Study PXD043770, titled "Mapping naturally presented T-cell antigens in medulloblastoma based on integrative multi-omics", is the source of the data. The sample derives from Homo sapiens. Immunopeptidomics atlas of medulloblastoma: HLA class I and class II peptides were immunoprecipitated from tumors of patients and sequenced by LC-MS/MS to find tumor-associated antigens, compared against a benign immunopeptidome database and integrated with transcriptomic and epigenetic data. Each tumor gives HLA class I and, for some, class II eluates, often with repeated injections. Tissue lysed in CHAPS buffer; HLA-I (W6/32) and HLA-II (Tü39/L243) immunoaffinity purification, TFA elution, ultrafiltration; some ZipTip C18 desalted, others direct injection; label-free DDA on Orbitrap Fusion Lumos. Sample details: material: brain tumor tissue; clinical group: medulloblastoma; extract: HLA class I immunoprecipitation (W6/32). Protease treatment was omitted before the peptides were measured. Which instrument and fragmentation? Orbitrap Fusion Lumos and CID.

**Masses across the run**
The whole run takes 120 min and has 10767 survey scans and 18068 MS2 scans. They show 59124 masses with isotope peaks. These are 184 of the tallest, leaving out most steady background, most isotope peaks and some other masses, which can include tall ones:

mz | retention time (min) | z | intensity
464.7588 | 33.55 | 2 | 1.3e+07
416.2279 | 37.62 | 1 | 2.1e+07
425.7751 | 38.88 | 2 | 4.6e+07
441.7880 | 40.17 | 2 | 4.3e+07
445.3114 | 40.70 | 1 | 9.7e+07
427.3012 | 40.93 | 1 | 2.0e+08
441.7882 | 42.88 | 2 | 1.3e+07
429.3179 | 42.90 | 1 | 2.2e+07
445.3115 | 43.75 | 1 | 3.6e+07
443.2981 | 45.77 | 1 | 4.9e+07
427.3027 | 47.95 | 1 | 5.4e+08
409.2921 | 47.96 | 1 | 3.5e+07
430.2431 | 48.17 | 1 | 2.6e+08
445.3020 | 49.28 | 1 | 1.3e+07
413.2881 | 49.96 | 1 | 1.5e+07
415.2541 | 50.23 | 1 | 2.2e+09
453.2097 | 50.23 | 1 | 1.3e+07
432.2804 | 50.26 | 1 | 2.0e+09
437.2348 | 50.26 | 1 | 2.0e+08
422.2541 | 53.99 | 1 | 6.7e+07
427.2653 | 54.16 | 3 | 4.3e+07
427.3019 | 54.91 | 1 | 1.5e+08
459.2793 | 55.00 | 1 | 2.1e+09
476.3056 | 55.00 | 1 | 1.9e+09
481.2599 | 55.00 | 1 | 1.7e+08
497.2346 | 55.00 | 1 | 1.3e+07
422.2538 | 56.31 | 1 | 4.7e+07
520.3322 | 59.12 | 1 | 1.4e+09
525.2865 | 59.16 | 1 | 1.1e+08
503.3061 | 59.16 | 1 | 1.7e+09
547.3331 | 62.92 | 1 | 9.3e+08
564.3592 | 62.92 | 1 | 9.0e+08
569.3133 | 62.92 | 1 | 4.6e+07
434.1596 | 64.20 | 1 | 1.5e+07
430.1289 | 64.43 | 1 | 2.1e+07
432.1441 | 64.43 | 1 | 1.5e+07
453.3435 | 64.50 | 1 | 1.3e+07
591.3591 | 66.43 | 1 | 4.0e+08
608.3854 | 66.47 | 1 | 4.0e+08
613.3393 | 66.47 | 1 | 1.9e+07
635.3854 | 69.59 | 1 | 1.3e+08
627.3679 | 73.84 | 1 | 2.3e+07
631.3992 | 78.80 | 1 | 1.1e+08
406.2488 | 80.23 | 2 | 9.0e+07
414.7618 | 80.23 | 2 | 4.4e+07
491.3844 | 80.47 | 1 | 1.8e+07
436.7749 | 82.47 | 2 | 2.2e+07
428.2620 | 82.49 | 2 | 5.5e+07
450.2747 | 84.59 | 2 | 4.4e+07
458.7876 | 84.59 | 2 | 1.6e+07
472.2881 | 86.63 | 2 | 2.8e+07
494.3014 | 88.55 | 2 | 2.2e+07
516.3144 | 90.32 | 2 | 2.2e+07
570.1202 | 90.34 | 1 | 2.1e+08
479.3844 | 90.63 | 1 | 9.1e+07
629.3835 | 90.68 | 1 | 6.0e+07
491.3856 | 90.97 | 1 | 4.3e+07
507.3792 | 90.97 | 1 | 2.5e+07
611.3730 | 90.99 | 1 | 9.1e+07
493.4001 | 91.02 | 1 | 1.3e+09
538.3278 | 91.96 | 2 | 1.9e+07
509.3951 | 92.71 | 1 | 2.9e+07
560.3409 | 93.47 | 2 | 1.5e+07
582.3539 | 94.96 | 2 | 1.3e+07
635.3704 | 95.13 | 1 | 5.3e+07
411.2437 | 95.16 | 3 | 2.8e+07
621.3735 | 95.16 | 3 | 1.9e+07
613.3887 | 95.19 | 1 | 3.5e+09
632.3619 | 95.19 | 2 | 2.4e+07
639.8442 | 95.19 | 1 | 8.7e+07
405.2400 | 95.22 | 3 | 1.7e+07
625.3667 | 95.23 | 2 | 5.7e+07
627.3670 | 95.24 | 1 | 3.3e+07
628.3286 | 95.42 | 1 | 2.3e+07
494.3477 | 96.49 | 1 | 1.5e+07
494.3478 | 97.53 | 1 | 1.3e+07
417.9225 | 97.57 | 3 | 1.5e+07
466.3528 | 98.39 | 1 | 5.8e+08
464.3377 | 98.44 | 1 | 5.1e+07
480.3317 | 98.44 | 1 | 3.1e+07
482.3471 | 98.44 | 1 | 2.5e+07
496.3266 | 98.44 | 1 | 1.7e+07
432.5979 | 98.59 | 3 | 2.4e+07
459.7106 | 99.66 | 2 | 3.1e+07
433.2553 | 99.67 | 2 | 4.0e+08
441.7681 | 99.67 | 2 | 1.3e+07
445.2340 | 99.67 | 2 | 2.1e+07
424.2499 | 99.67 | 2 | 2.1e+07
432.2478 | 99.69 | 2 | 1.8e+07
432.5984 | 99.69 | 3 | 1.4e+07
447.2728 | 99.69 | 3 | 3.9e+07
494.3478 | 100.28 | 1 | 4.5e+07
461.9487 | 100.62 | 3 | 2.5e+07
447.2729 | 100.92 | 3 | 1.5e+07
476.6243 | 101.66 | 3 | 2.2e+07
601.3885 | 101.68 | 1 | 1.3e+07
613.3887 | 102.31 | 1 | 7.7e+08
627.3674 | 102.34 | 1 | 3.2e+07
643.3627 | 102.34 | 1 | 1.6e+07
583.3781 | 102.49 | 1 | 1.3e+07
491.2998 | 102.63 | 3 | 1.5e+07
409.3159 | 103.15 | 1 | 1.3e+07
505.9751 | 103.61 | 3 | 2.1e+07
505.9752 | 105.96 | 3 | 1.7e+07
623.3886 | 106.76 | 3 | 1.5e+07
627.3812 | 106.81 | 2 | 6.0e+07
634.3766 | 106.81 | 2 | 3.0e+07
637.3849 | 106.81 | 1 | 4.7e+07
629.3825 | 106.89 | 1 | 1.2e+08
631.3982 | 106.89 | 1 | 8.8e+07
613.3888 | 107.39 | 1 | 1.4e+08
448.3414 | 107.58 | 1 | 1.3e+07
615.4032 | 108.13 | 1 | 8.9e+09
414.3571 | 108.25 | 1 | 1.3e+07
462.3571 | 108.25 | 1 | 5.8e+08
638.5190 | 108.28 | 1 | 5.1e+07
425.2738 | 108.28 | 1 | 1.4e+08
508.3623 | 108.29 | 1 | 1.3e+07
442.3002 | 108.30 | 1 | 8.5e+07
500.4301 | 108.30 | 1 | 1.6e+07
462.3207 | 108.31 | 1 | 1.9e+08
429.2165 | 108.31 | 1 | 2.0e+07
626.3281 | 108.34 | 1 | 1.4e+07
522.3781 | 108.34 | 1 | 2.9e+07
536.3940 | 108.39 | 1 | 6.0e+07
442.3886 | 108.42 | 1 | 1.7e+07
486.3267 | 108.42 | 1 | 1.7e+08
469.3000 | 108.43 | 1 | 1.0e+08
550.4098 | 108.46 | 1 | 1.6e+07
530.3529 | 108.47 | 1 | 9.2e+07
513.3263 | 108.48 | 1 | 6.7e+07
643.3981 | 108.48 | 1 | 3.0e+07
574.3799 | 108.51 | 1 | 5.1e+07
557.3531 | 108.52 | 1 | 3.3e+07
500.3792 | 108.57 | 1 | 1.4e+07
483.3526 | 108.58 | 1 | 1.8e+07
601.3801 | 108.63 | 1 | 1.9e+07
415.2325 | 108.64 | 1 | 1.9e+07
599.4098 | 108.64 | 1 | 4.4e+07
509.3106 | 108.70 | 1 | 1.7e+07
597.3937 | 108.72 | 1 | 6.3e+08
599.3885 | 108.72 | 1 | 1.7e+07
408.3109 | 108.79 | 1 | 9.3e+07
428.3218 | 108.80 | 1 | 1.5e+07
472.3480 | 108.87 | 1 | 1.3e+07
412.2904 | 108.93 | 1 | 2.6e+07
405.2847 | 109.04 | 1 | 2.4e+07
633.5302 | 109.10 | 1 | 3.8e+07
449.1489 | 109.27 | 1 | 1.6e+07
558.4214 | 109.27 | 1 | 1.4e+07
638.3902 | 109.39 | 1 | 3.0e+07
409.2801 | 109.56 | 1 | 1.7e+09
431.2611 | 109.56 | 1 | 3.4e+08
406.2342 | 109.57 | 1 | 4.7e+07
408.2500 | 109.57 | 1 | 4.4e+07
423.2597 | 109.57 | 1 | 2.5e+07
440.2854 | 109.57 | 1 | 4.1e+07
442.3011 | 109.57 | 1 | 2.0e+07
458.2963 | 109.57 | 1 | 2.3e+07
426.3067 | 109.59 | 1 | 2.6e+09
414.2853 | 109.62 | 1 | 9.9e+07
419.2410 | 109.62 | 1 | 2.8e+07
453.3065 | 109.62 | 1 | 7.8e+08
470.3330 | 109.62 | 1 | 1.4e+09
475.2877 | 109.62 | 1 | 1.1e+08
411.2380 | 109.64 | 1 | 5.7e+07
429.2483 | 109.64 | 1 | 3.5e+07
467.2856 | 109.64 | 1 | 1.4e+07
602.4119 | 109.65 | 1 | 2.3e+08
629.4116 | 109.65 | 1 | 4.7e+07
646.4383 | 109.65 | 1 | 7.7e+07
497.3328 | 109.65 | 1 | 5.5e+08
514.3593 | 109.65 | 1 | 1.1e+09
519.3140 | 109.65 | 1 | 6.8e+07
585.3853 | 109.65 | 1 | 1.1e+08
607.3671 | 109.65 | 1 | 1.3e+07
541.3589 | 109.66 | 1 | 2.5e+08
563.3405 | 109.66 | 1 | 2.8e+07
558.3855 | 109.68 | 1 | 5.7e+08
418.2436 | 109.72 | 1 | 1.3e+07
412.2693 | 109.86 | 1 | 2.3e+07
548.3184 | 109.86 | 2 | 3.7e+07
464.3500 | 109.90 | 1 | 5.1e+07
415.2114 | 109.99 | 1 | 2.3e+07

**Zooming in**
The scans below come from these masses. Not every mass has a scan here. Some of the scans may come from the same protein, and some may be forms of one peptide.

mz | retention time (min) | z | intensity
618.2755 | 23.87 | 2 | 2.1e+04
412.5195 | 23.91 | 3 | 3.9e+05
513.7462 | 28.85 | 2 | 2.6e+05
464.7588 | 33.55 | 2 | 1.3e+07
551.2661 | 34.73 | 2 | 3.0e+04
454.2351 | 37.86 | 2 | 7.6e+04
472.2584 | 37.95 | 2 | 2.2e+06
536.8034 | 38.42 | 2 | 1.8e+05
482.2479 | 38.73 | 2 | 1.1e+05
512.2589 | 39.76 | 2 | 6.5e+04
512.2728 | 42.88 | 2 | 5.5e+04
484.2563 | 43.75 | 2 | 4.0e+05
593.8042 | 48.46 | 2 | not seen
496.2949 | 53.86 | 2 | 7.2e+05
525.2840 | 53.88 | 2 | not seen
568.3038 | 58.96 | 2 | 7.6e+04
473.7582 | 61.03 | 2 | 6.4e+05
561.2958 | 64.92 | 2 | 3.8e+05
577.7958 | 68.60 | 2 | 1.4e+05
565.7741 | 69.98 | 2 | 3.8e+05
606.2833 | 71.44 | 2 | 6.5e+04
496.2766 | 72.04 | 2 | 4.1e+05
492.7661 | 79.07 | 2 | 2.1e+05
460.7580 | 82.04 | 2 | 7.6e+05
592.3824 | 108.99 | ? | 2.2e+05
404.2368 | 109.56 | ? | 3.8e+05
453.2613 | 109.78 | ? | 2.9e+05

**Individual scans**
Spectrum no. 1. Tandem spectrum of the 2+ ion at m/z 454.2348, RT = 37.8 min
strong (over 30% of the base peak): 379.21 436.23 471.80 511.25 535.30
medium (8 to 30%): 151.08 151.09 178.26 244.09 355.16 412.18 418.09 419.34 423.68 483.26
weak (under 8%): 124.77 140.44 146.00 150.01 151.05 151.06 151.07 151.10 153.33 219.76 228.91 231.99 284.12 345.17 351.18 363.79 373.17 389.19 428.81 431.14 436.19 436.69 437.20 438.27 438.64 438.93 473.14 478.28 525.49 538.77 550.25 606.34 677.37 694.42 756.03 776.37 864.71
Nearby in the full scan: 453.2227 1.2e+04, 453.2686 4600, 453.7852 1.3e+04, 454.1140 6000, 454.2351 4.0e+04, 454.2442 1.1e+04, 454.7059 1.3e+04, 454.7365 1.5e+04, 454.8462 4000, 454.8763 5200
Interpretation: ETAAGVGRF [very high, 99%]
Protein: Transducin beta-like protein 3 (TBL3, Q12788)
Annotation:
284.12  b3-H2O
355.16  b4-H2O
373.17  b4
379.21  y3
412.18  b5-H2O
478.28  y4
511.25  b6-H2O
535.30  y5
606.34  y6
677.37  y7

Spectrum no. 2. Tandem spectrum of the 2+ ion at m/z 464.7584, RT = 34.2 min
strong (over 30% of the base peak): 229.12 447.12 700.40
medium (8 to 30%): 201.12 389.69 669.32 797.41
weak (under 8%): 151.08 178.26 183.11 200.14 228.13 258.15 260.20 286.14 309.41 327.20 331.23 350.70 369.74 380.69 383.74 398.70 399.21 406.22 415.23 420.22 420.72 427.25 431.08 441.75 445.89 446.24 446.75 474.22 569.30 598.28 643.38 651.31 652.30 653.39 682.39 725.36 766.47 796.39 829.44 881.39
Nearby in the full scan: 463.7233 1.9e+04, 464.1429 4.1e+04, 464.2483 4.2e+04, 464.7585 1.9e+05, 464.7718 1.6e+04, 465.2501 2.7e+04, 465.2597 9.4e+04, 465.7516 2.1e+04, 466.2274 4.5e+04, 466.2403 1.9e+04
Interpretation: VEGPSQAKI [very high, 99%]
Protein: Filamin-A (FLNA, P21333)
Annotation:
200.14  internal AK
201.12  a2
229.12  b2
258.15  a3
260.20  y2
286.14  b3
331.23  y3
350.70  y7++
399.21  b8++
406.22  y8-H2O++
415.23  y8++
598.28  b6
643.38  y6
651.31  b7-H2O
652.30  b7-NH3
669.32  b7
682.39  y7-H2O
700.40  y7
797.41  b8
829.44  y8

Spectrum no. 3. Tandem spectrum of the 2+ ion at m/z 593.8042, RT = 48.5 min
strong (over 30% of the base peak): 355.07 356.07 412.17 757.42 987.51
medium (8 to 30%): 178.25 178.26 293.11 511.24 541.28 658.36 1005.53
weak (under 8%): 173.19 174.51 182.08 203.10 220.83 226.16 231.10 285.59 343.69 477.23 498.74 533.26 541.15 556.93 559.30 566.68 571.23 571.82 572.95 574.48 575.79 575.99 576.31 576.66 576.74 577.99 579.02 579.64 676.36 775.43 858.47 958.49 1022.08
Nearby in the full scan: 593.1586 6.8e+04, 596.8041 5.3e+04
Interpretation: EVYKGVVTEY [high, 90%]
Protein: Nucleoside diphosphate kinase homolog 7 (NME7, Q9Y5B8)
Annotation:
182.08  y1
293.11  y2-H2O
412.17  y3
511.24  y4
658.36  b6-H2O
676.36  b6
757.42  b7-H2O
775.43  b7
858.47  b8-H2O
958.49  y8
987.51  b9-H2O
1005.53  b9

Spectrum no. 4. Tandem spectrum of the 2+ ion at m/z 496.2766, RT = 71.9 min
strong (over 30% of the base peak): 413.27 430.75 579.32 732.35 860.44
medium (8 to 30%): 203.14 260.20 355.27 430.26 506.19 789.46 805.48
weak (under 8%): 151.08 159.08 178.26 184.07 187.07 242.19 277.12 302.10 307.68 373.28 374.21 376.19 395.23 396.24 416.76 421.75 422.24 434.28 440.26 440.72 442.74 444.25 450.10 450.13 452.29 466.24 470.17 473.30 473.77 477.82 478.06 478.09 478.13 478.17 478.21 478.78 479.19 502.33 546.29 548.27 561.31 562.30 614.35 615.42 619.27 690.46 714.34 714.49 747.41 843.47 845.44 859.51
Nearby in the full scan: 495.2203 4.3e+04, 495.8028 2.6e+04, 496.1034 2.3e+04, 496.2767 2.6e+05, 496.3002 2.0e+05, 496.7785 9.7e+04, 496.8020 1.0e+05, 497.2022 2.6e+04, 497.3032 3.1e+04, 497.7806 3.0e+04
Interpretation: GEDGFLLKI [very high, 99%]
Protein: Signal transducer and activator of transcription 5A (STAT5A, P42229) (or a close relative)
Annotation:
159.08  a2
187.07  b2
242.19  y2-H2O
260.20  y2
302.10  b3
355.27  y3-H2O
373.28  y3
502.33  internal FLLK
506.19  b5
619.27  b6
690.46  y6
714.34  b7-H2O
732.35  b7
805.48  y7

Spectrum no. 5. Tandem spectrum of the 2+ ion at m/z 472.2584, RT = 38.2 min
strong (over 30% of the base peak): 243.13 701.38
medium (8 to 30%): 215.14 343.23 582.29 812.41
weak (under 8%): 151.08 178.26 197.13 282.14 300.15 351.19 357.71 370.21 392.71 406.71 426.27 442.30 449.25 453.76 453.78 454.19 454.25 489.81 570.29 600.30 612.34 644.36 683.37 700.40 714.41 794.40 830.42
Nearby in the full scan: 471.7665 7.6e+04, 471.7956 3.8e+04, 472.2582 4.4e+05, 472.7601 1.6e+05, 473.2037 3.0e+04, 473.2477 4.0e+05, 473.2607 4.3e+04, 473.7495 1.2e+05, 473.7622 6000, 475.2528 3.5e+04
Interpretation: IEGPSKAEI [very high, 99%]
Protein: Filamin-A (FLNA, P21333) (or a close relative)
Annotation:
215.14  a2
243.13  b2
282.14  b3-H2O
300.15  b3
351.19  y7++
370.21  internal GPSK
406.71  b8++
612.34  b6
644.36  y6
683.37  b7
701.38  y7
794.40  b8-H2O
812.41  b8
830.42  y8

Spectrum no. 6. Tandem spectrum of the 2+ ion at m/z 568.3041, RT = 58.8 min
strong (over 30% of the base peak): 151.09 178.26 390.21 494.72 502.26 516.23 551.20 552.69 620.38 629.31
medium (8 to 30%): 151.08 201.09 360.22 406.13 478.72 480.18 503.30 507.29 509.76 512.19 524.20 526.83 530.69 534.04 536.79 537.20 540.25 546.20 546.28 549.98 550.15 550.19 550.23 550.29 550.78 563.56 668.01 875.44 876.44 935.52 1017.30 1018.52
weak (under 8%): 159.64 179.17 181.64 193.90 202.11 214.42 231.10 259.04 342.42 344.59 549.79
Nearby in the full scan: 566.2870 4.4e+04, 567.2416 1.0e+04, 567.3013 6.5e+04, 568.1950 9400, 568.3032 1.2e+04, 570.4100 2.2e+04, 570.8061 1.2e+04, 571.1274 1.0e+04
Interpretation: AETDVLFNKV [very high, 99%]
Protein: PMS1 protein homolog 1 (PMS1, P54277)
Annotation:
201.09  b2
360.22  y3
390.21  internal FNK
503.30  internal LFNK
507.29  y4
509.76  b9++
516.23  b5
620.38  y5
629.31  b6
935.52  y8
1018.52  b9

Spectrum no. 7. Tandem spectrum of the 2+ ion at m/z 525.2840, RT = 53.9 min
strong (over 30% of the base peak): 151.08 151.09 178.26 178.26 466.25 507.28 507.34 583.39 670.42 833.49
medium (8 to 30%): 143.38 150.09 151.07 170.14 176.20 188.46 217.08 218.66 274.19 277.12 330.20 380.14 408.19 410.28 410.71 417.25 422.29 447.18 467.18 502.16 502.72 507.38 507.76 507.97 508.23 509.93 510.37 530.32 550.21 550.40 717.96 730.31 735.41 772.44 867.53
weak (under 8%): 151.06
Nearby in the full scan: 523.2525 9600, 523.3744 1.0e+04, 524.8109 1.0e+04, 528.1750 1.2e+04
Interpretation: SEYSPVIRV [very high, 99%]
Protein: Ciliogenesis and planar polarity effector 1 (CPLANE1, Q9H799)
Annotation:
217.08  b2
274.19  y2
380.14  b3
417.25  y7++
467.18  b4
583.39  y5
670.42  y6
833.49  y7

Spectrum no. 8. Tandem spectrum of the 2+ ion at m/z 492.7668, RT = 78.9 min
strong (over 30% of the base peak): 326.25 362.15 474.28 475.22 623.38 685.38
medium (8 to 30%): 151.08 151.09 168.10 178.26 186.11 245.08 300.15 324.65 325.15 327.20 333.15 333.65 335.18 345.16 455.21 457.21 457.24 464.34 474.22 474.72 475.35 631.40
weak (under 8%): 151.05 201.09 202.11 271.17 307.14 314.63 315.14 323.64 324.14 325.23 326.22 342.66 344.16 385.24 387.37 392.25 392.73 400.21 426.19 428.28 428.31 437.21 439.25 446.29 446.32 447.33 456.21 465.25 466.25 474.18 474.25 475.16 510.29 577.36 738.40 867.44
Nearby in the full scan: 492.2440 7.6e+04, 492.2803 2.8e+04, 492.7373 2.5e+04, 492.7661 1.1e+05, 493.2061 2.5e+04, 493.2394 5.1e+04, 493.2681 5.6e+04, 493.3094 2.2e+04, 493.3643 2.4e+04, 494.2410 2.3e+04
Interpretation: AEVPLLDEV [very high, 99%]
Protein: Drebrin (DBN1, Q16643)
Annotation:
201.09  b2
300.15  b3
362.15  y3
439.25  internal EVPL
510.29  b5
623.38  b6
685.38  y6
738.40  b7
867.44  b8

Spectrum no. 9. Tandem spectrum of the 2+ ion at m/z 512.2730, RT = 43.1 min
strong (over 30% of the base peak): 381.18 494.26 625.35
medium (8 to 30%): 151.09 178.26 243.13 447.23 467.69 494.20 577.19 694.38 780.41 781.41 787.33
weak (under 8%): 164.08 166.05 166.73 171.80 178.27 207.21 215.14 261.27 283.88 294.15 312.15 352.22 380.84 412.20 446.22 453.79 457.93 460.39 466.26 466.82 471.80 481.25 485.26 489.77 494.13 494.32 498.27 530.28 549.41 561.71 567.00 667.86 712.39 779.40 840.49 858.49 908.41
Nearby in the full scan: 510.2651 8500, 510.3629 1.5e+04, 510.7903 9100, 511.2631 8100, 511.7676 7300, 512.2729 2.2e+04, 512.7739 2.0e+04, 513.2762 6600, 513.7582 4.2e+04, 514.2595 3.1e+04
Interpretation: EISSIISKM(ox) [very high, 99%]
Protein: Transcription elongation factor, mitochondrial (TEFM, Q96QE5)
Annotation:
166.05  y1
215.14  a2
243.13  b2
294.15  y2
312.15  b3-H2O
381.18  y3
494.26  y4
530.28  b5
625.35  b6-H2O
694.38  y6
712.39  b7-H2O
781.41  y7
840.49  b8-H2O
858.49  b8

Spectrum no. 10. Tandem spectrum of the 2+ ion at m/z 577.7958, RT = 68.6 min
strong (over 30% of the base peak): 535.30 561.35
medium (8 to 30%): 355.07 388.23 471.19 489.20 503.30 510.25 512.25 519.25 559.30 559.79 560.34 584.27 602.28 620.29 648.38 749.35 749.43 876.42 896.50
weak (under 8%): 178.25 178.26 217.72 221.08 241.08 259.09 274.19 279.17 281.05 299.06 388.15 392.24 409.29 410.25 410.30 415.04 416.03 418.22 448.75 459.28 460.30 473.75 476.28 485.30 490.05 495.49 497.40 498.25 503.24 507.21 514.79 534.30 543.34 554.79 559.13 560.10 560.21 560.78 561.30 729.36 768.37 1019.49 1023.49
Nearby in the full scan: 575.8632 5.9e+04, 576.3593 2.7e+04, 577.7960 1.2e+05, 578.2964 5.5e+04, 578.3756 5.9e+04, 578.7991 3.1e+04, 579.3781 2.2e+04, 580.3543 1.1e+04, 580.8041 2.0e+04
Interpretation: EEFTIFNRV [very high, 99%]
Protein: Cohesin subunit SA-2 (STAG2, Q8N3U4)
Annotation:
241.08  b2-H2O
259.09  b2
274.19  y2
388.15  b3-H2O
388.23  y3
418.22  internal FNR
448.75  y7++
489.20  b4-H2O
507.21  b4
510.25  b8-H2O++
519.25  b8++
535.30  y4
602.28  b5-H2O
620.29  b5
648.38  y5
749.35  b6-H2O
749.43  y6
896.50  y7
1019.49  b8-H2O

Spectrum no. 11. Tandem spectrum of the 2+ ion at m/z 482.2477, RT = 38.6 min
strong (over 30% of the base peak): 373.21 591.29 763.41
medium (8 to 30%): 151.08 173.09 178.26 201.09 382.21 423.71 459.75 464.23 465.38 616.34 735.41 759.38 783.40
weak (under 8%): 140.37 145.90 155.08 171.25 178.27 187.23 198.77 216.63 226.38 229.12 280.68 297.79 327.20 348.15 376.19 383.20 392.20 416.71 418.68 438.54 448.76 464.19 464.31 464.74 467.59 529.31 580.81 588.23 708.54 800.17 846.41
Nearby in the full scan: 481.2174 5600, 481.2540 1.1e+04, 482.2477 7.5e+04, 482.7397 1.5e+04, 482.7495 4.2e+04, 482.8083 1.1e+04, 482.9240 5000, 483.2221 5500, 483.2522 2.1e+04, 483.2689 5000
Interpretation: AEFSRPASV [very high, 99%]
Protein: Band 4.1-like protein 1 (EPB41L1, Q9H4G0)
Annotation:
173.09  a2
201.09  b2
348.15  b3
373.21  y4
382.21  y7++
423.71  b8++
529.31  y5
591.29  b5
616.34  y6
759.38  b7
763.41  y7
846.41  b8

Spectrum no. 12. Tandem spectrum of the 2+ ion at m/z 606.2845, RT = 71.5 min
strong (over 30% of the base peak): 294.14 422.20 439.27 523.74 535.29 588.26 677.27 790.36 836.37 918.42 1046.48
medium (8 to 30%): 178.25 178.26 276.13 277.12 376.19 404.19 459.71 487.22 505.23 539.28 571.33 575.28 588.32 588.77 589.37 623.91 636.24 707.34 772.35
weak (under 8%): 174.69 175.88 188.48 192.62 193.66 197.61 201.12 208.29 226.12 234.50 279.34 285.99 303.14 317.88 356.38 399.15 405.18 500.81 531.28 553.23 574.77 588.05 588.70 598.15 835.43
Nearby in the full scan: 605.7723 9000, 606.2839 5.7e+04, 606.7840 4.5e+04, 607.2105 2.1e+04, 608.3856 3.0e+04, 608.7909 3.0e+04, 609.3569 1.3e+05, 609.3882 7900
Interpretation: EVFEGDIQQF [very high, 99%]
Protein: Collagen alpha-1(XI) chain (COL11A1, P12107)
Annotation:
201.12  a2
276.13  y2-H2O
277.12  y2-NH3
294.14  y2
376.19  b3
404.19  y3-H2O
405.18  y3-NH3
422.20  y3
487.22  b4-H2O
505.23  b4
535.29  y4
677.27  b6
707.34  y6
772.35  b7-H2O
790.36  b7
836.37  y7
918.42  b8
1046.48  b9

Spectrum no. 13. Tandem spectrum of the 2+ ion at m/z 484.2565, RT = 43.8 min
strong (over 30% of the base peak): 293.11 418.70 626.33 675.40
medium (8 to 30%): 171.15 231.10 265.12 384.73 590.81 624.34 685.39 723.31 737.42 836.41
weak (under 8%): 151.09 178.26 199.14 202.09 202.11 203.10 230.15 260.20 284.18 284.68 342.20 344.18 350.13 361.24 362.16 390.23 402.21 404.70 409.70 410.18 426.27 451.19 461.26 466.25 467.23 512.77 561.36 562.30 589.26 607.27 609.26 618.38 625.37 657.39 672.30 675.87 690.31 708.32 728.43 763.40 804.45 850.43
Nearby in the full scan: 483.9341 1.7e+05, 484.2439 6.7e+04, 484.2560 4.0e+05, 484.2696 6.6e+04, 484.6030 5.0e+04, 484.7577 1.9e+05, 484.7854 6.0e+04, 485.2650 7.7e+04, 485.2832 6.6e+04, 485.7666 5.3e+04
Interpretation: YEGGSLTKI [very high, 99%]
Protein: Diacylglycerol kinase gamma (DGKG, P49619)
Annotation:
260.20  y2
265.12  a2
293.11  b2
350.13  b3
361.24  y3
409.70  b8-H2O++
561.36  y5
589.26  b6-H2O
607.27  b6
618.38  y6
657.39  y7-H2O
675.40  y7
690.31  b7-H2O
708.32  b7
804.45  y8
836.41  b8

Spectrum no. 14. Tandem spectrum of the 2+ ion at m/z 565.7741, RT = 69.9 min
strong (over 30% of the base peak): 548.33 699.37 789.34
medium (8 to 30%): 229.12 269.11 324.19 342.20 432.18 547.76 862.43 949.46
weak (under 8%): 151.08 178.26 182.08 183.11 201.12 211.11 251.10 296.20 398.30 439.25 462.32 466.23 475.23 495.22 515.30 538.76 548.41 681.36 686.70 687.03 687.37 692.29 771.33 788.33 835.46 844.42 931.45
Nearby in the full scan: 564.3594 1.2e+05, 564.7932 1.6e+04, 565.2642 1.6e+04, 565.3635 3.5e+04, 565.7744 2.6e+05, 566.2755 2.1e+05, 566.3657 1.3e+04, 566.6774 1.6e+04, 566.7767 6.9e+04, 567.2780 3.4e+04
Interpretation: EVIPPYYSY [very high, 99%]
Protein: Tyrosyl-DNA phosphodiesterase 2 (TDP2, O95551)
Annotation:
182.08  y1
201.12  a2
211.11  b2-H2O
229.12  b2
251.10  y2-H2O
269.11  y2
324.19  b3-H2O
342.20  b3
432.18  y3
439.25  b4
681.36  b6-H2O
692.29  y5
699.37  b6
771.33  y6-H2O
789.34  y6
844.42  b7-H2O
862.43  b7
931.45  b8-H2O
949.46  b8

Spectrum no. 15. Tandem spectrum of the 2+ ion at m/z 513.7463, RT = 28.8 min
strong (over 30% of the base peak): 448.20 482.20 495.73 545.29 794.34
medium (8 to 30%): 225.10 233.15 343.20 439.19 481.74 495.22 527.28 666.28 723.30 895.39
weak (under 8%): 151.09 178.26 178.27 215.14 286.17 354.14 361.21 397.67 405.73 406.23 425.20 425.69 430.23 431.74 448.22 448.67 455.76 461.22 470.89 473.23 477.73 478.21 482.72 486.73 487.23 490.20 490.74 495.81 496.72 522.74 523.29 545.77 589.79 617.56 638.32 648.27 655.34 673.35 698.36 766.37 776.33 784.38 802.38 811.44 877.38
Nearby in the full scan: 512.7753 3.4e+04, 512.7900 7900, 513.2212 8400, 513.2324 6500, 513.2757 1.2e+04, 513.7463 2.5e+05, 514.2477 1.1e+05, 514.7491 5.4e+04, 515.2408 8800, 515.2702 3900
Interpretation: SHEQPSGATL [very high, 99%]
Protein: Protein MTSS 2 (MTSS2, Q765P7)
Annotation:
215.14  y2-H2O
225.10  b2
233.15  y2
286.17  y3-H2O
343.20  y4-H2O
354.14  b3
361.21  y4
397.67  b8++
430.23  y5-H2O
439.19  b9-H2O++
448.20  b9++
461.22  y9-H2O++
482.20  b4
527.28  y6-H2O
545.29  y6
648.27  b6-H2O
655.34  y7-H2O
666.28  b6
673.35  y7
723.30  b7
776.33  b8-H2O
784.38  y8-H2O
794.34  b8
877.38  b9-H2O
895.39  b9

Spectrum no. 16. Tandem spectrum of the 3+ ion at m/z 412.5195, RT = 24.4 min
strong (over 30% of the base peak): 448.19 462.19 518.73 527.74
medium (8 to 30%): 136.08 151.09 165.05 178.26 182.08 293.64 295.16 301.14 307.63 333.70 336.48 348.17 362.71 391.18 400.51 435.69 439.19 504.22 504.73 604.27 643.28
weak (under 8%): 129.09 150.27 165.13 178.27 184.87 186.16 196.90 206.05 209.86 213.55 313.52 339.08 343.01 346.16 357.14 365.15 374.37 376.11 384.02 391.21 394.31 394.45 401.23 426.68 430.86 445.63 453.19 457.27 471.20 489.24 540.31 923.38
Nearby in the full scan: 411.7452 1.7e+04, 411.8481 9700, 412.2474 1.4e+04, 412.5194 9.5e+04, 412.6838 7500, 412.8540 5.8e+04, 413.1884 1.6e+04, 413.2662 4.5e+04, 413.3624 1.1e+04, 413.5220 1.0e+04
Interpretation: EVHEHDGHLY [very high, 99%]
Protein: Adipocyte plasma membrane-associated protein (APMAP, Q9HDC9)
Annotation:
136.08  imm(Y)
182.08  y1
295.16  y2
307.63  b5-H2O++
336.48  y8+++
348.17  b3-H2O
365.15  b6-H2O++
426.68  y7-H2O++
435.69  y7++
462.19  b8-H2O++
471.20  b8++
489.24  y4
504.22  y8++
518.73  b9-H2O++
527.74  b9++
604.27  y5
923.38  b8-H2O

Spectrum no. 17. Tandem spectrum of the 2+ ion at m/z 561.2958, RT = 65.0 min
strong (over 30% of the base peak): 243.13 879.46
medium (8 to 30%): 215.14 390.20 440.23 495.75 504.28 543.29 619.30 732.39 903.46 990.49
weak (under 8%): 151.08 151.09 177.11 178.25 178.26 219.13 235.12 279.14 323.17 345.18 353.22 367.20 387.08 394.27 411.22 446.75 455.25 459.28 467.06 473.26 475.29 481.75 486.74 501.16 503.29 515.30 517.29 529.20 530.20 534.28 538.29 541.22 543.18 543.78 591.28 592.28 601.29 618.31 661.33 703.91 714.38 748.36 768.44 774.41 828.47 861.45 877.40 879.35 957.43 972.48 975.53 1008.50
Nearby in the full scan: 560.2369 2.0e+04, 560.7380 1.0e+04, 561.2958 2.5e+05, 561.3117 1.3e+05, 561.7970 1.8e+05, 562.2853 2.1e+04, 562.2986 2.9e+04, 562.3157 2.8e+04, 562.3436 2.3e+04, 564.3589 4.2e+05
Interpretation: LEFLDRESI [very high, 99%]
Protein: Filamin-A (FLNA, P21333) (or a close relative)
Annotation:
215.14  a2
219.13  y2
243.13  b2
390.20  b3
440.23  y7++
475.29  a4
486.74  b8-H2O++
495.75  b8++
503.29  b4
504.28  y4
601.29  y5-H2O
618.31  b5
619.30  y5
714.38  y6-H2O
732.39  y6
774.41  b6
861.45  y7-H2O
879.46  y7
903.46  b7
972.48  b8-H2O
990.49  b8
1008.50  y8

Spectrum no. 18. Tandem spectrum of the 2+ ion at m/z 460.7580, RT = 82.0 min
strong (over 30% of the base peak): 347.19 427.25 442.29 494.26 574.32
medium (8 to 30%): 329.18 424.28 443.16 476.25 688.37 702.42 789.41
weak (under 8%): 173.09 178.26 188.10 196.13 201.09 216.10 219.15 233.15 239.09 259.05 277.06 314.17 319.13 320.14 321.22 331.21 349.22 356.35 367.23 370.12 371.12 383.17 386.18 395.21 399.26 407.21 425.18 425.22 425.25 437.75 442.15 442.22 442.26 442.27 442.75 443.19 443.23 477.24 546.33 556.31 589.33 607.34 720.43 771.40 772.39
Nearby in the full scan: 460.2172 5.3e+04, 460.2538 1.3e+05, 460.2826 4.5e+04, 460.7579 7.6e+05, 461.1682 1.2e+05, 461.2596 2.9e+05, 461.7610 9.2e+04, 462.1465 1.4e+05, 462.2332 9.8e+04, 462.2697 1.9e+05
Interpretation: AELLFNTI [very high, 99%]
Protein: Actin-related protein 2 (ACTR2, P61160)
Annotation:
173.09  a2
188.10  internal NT-CO
201.09  b2
216.10  internal NT
233.15  y2
314.17  b3
329.18  y3-H2O
347.19  y3
399.26  a4
427.25  b4
476.25  y4-H2O
477.24  y4-NH3
494.26  y4
546.33  a5
556.31  b5-H2O
574.32  b5
589.33  y5-H2O
607.34  y5
688.37  b6
702.42  y6-H2O
720.43  y6
771.40  b7-H2O
772.39  b7-NH3
789.41  b7

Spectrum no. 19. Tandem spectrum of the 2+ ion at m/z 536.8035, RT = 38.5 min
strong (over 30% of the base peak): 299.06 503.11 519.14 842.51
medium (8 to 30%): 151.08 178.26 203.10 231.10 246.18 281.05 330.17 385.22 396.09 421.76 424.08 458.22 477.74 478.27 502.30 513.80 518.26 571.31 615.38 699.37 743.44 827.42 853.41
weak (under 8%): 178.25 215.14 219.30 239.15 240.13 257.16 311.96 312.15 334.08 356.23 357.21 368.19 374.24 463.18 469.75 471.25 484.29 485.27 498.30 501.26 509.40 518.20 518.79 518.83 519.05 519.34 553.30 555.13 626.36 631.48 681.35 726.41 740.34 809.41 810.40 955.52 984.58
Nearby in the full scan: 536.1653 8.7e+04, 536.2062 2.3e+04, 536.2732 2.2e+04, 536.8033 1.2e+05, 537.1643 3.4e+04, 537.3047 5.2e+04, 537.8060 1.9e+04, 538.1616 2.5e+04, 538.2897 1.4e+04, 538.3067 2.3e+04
Interpretation: TEVQLQQKV [very high, 99%]
Protein: Golgin subfamily B member 1 (GOLGB1, Q14789)
Annotation:
203.10  a2
231.10  b2
246.18  y2
312.15  b3-H2O
330.17  b3
356.23  y3-H2O
357.21  y3-NH3
374.24  y3
385.22  internal QQK
421.76  y7++
458.22  b4
469.75  b8-NH3++
478.27  b8++
484.29  y4-H2O
485.27  y4-NH3
498.30  internal LQQK
502.30  y4
553.30  b5-H2O
571.31  b5
615.38  y5
681.35  b6-H2O
699.37  b6
726.41  y6-NH3
743.44  y6
809.41  b7-H2O
810.40  b7-NH3
827.42  b7
842.51  y7
955.52  b8

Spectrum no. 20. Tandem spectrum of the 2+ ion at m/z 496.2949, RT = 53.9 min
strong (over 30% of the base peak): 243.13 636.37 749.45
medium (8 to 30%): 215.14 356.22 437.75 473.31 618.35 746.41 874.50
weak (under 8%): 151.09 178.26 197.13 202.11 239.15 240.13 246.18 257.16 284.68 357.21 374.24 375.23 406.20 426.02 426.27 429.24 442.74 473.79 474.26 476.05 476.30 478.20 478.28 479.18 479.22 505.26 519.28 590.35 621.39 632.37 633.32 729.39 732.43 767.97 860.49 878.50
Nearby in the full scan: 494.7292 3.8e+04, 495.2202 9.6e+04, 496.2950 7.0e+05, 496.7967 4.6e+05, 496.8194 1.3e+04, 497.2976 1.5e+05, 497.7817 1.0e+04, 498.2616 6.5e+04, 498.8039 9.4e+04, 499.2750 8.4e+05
Interpretation: IEIYVQKV [very high, 99%]
Protein: Clathrin heavy chain 1 (CLTC, Q00610) (or a close relative)
Annotation:
215.14  a2
243.13  b2
246.18  y2
257.16  internal QK
356.22  b3
357.21  y3-NH3
374.24  y3
375.23  y6++
406.20  internal EIY
429.24  b7-NH3++
437.75  b7++
473.31  y4
505.26  internal EIYV
519.28  b4
590.35  a5
618.35  b5
636.37  y5
729.39  b6-NH3
732.43  y6-NH3
746.41  b6
749.45  y6
860.49  y7-H2O
874.50  b7
878.50  y7

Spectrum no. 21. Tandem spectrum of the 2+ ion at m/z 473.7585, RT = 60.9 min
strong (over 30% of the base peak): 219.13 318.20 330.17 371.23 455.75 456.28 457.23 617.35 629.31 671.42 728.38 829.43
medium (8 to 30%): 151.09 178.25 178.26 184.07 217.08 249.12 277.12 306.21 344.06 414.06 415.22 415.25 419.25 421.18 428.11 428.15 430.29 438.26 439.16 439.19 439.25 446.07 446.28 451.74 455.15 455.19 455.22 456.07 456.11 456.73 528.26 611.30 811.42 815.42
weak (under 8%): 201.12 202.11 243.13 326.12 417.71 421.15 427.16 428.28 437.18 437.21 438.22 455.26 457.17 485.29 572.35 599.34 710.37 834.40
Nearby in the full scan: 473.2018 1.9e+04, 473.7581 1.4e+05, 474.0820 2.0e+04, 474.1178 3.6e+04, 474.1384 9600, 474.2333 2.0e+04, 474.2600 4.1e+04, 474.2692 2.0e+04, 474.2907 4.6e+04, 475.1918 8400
Interpretation: SELPTTVTV [very high, 99%]
Protein: Nuclear respiratory factor 1 (NRF1, Q16656)
Annotation:
201.12  y2-H2O
217.08  b2
219.13  y2
318.20  y3
330.17  b3
419.25  y4
528.26  b5
599.34  y6-H2O
611.30  b6-H2O
617.35  y6
629.31  b6
710.37  b7-H2O
728.38  b7
811.42  b8-H2O
829.43  b8

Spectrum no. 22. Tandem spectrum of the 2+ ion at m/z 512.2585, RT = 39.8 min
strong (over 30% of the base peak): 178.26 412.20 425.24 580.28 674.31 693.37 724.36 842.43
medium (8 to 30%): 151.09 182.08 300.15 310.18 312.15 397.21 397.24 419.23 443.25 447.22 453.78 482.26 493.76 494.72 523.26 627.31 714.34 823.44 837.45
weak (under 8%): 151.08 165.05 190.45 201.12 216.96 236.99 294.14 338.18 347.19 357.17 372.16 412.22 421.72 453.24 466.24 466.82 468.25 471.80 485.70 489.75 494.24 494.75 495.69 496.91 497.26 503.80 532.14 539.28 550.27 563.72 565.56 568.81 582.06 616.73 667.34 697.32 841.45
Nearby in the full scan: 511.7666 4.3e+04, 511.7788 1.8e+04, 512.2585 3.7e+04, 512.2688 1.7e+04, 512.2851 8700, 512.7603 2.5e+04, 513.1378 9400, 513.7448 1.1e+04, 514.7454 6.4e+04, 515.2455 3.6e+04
Interpretation: DAIGGNVSKY [very high, 99%]
Protein: Cytosolic carboxypeptidase 6 (AGBL4, Q5VU57)
Annotation:
182.08  y1
300.15  b3
310.18  y2
357.17  b4
397.21  y3
419.23  y8++
421.72  b9++
627.31  b7
667.34  y6
697.32  b8-NH3
714.34  b8
724.36  y7
837.45  y8
842.43  b9
Likely interfering peptide: ETVLGGQRY (2+), giving y2 338.18, b4 443.25, y3 466.24, y4 523.26, y5 580.28, y6 693.37, b8 841.45

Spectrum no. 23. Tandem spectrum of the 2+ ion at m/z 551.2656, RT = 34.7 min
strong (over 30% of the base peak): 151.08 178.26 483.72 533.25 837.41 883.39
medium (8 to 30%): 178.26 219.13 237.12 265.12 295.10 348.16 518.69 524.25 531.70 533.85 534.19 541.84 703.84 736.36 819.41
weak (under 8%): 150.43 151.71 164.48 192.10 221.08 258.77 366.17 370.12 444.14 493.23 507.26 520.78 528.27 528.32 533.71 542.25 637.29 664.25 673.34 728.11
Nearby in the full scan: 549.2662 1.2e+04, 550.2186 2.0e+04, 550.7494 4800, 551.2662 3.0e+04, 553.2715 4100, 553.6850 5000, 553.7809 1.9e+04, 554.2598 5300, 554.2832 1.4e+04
Interpretation: YTTDRVM(ox)TV [very high, 99%]
Protein: Histone deacetylase 2 (HDAC2, Q92769) (or a close relative)
Annotation:
219.13  y2
237.12  a2
265.12  b2
348.16  b3-H2O
366.17  b3
483.72  b8-H2O++
542.25  p-H2O++
637.29  b5
736.36  b6
819.41  y7-H2O
837.41  y7
883.39  b7

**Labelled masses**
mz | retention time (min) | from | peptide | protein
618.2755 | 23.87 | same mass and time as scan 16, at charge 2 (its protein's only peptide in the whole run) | EVHEHDGHLY | APMAP (rests on one peptide)
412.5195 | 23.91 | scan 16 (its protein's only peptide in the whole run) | EVHEHDGHLY | APMAP (rests on one peptide)
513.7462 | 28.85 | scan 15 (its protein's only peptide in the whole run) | SHEQPSGATL | MTSS2 (rests on one peptide)
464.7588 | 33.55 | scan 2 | VEGPSQAKI | FLNA
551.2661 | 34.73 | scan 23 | YTTDRVM(ox)TV | HDAC2 (or a close relative)
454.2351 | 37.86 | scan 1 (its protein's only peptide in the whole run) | ETAAGVGRF | TBL3 (rests on one peptide)
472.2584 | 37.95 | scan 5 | IEGPSKAEI | FLNA (or a close relative)
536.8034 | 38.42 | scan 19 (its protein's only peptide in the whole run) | TEVQLQQKV | GOLGB1 (rests on one peptide)
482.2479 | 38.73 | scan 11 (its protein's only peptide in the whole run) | AEFSRPASV | EPB41L1 (rests on one peptide)
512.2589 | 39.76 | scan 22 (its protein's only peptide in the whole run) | DAIGGNVSKY | AGBL4 (rests on one peptide)
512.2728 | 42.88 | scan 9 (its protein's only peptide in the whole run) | EISSIISKM(ox) | TEFM (rests on one peptide)
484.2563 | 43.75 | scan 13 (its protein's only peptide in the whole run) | YEGGSLTKI | DGKG (rests on one peptide)
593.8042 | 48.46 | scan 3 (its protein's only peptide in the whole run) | EVYKGVVTEY | NME7 (rests on one peptide)
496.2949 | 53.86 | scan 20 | IEIYVQKV | CLTC (or a close relative)
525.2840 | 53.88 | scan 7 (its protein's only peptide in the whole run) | SEYSPVIRV | CPLANE1 (rests on one peptide)
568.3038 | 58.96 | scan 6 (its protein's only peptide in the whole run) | AETDVLFNKV | PMS1 (rests on one peptide)
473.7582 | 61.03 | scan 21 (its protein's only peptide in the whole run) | SELPTTVTV | NRF1 (rests on one peptide)
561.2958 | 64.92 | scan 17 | LEFLDRESI | FLNA (or a close relative)
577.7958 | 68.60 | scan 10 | EEFTIFNRV | STAG2
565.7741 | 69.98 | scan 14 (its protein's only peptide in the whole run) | EVIPPYYSY | TDP2 (rests on one peptide)
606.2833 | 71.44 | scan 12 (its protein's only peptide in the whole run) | EVFEGDIQQF | COL11A1 (rests on one peptide)
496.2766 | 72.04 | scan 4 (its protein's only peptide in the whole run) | GEDGFLLKI | STAT5A (or a close relative) (rests on one peptide)
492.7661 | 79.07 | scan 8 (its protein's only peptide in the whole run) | AEVPLLDEV | DBN1 (rests on one peptide)
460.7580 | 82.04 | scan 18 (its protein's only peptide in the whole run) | AELLFNTI | ACTR2 (rests on one peptide)
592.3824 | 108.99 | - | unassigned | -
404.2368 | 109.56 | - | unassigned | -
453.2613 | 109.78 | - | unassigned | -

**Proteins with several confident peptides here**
- Scans 2, 5 and 17: 3 peptides of Filamin-A (FLNA, P21333). These scans cover residues 111-119, 613-621 and 1902-1910 of its 2647 residues. 2 of the peptides could also come from a close relative.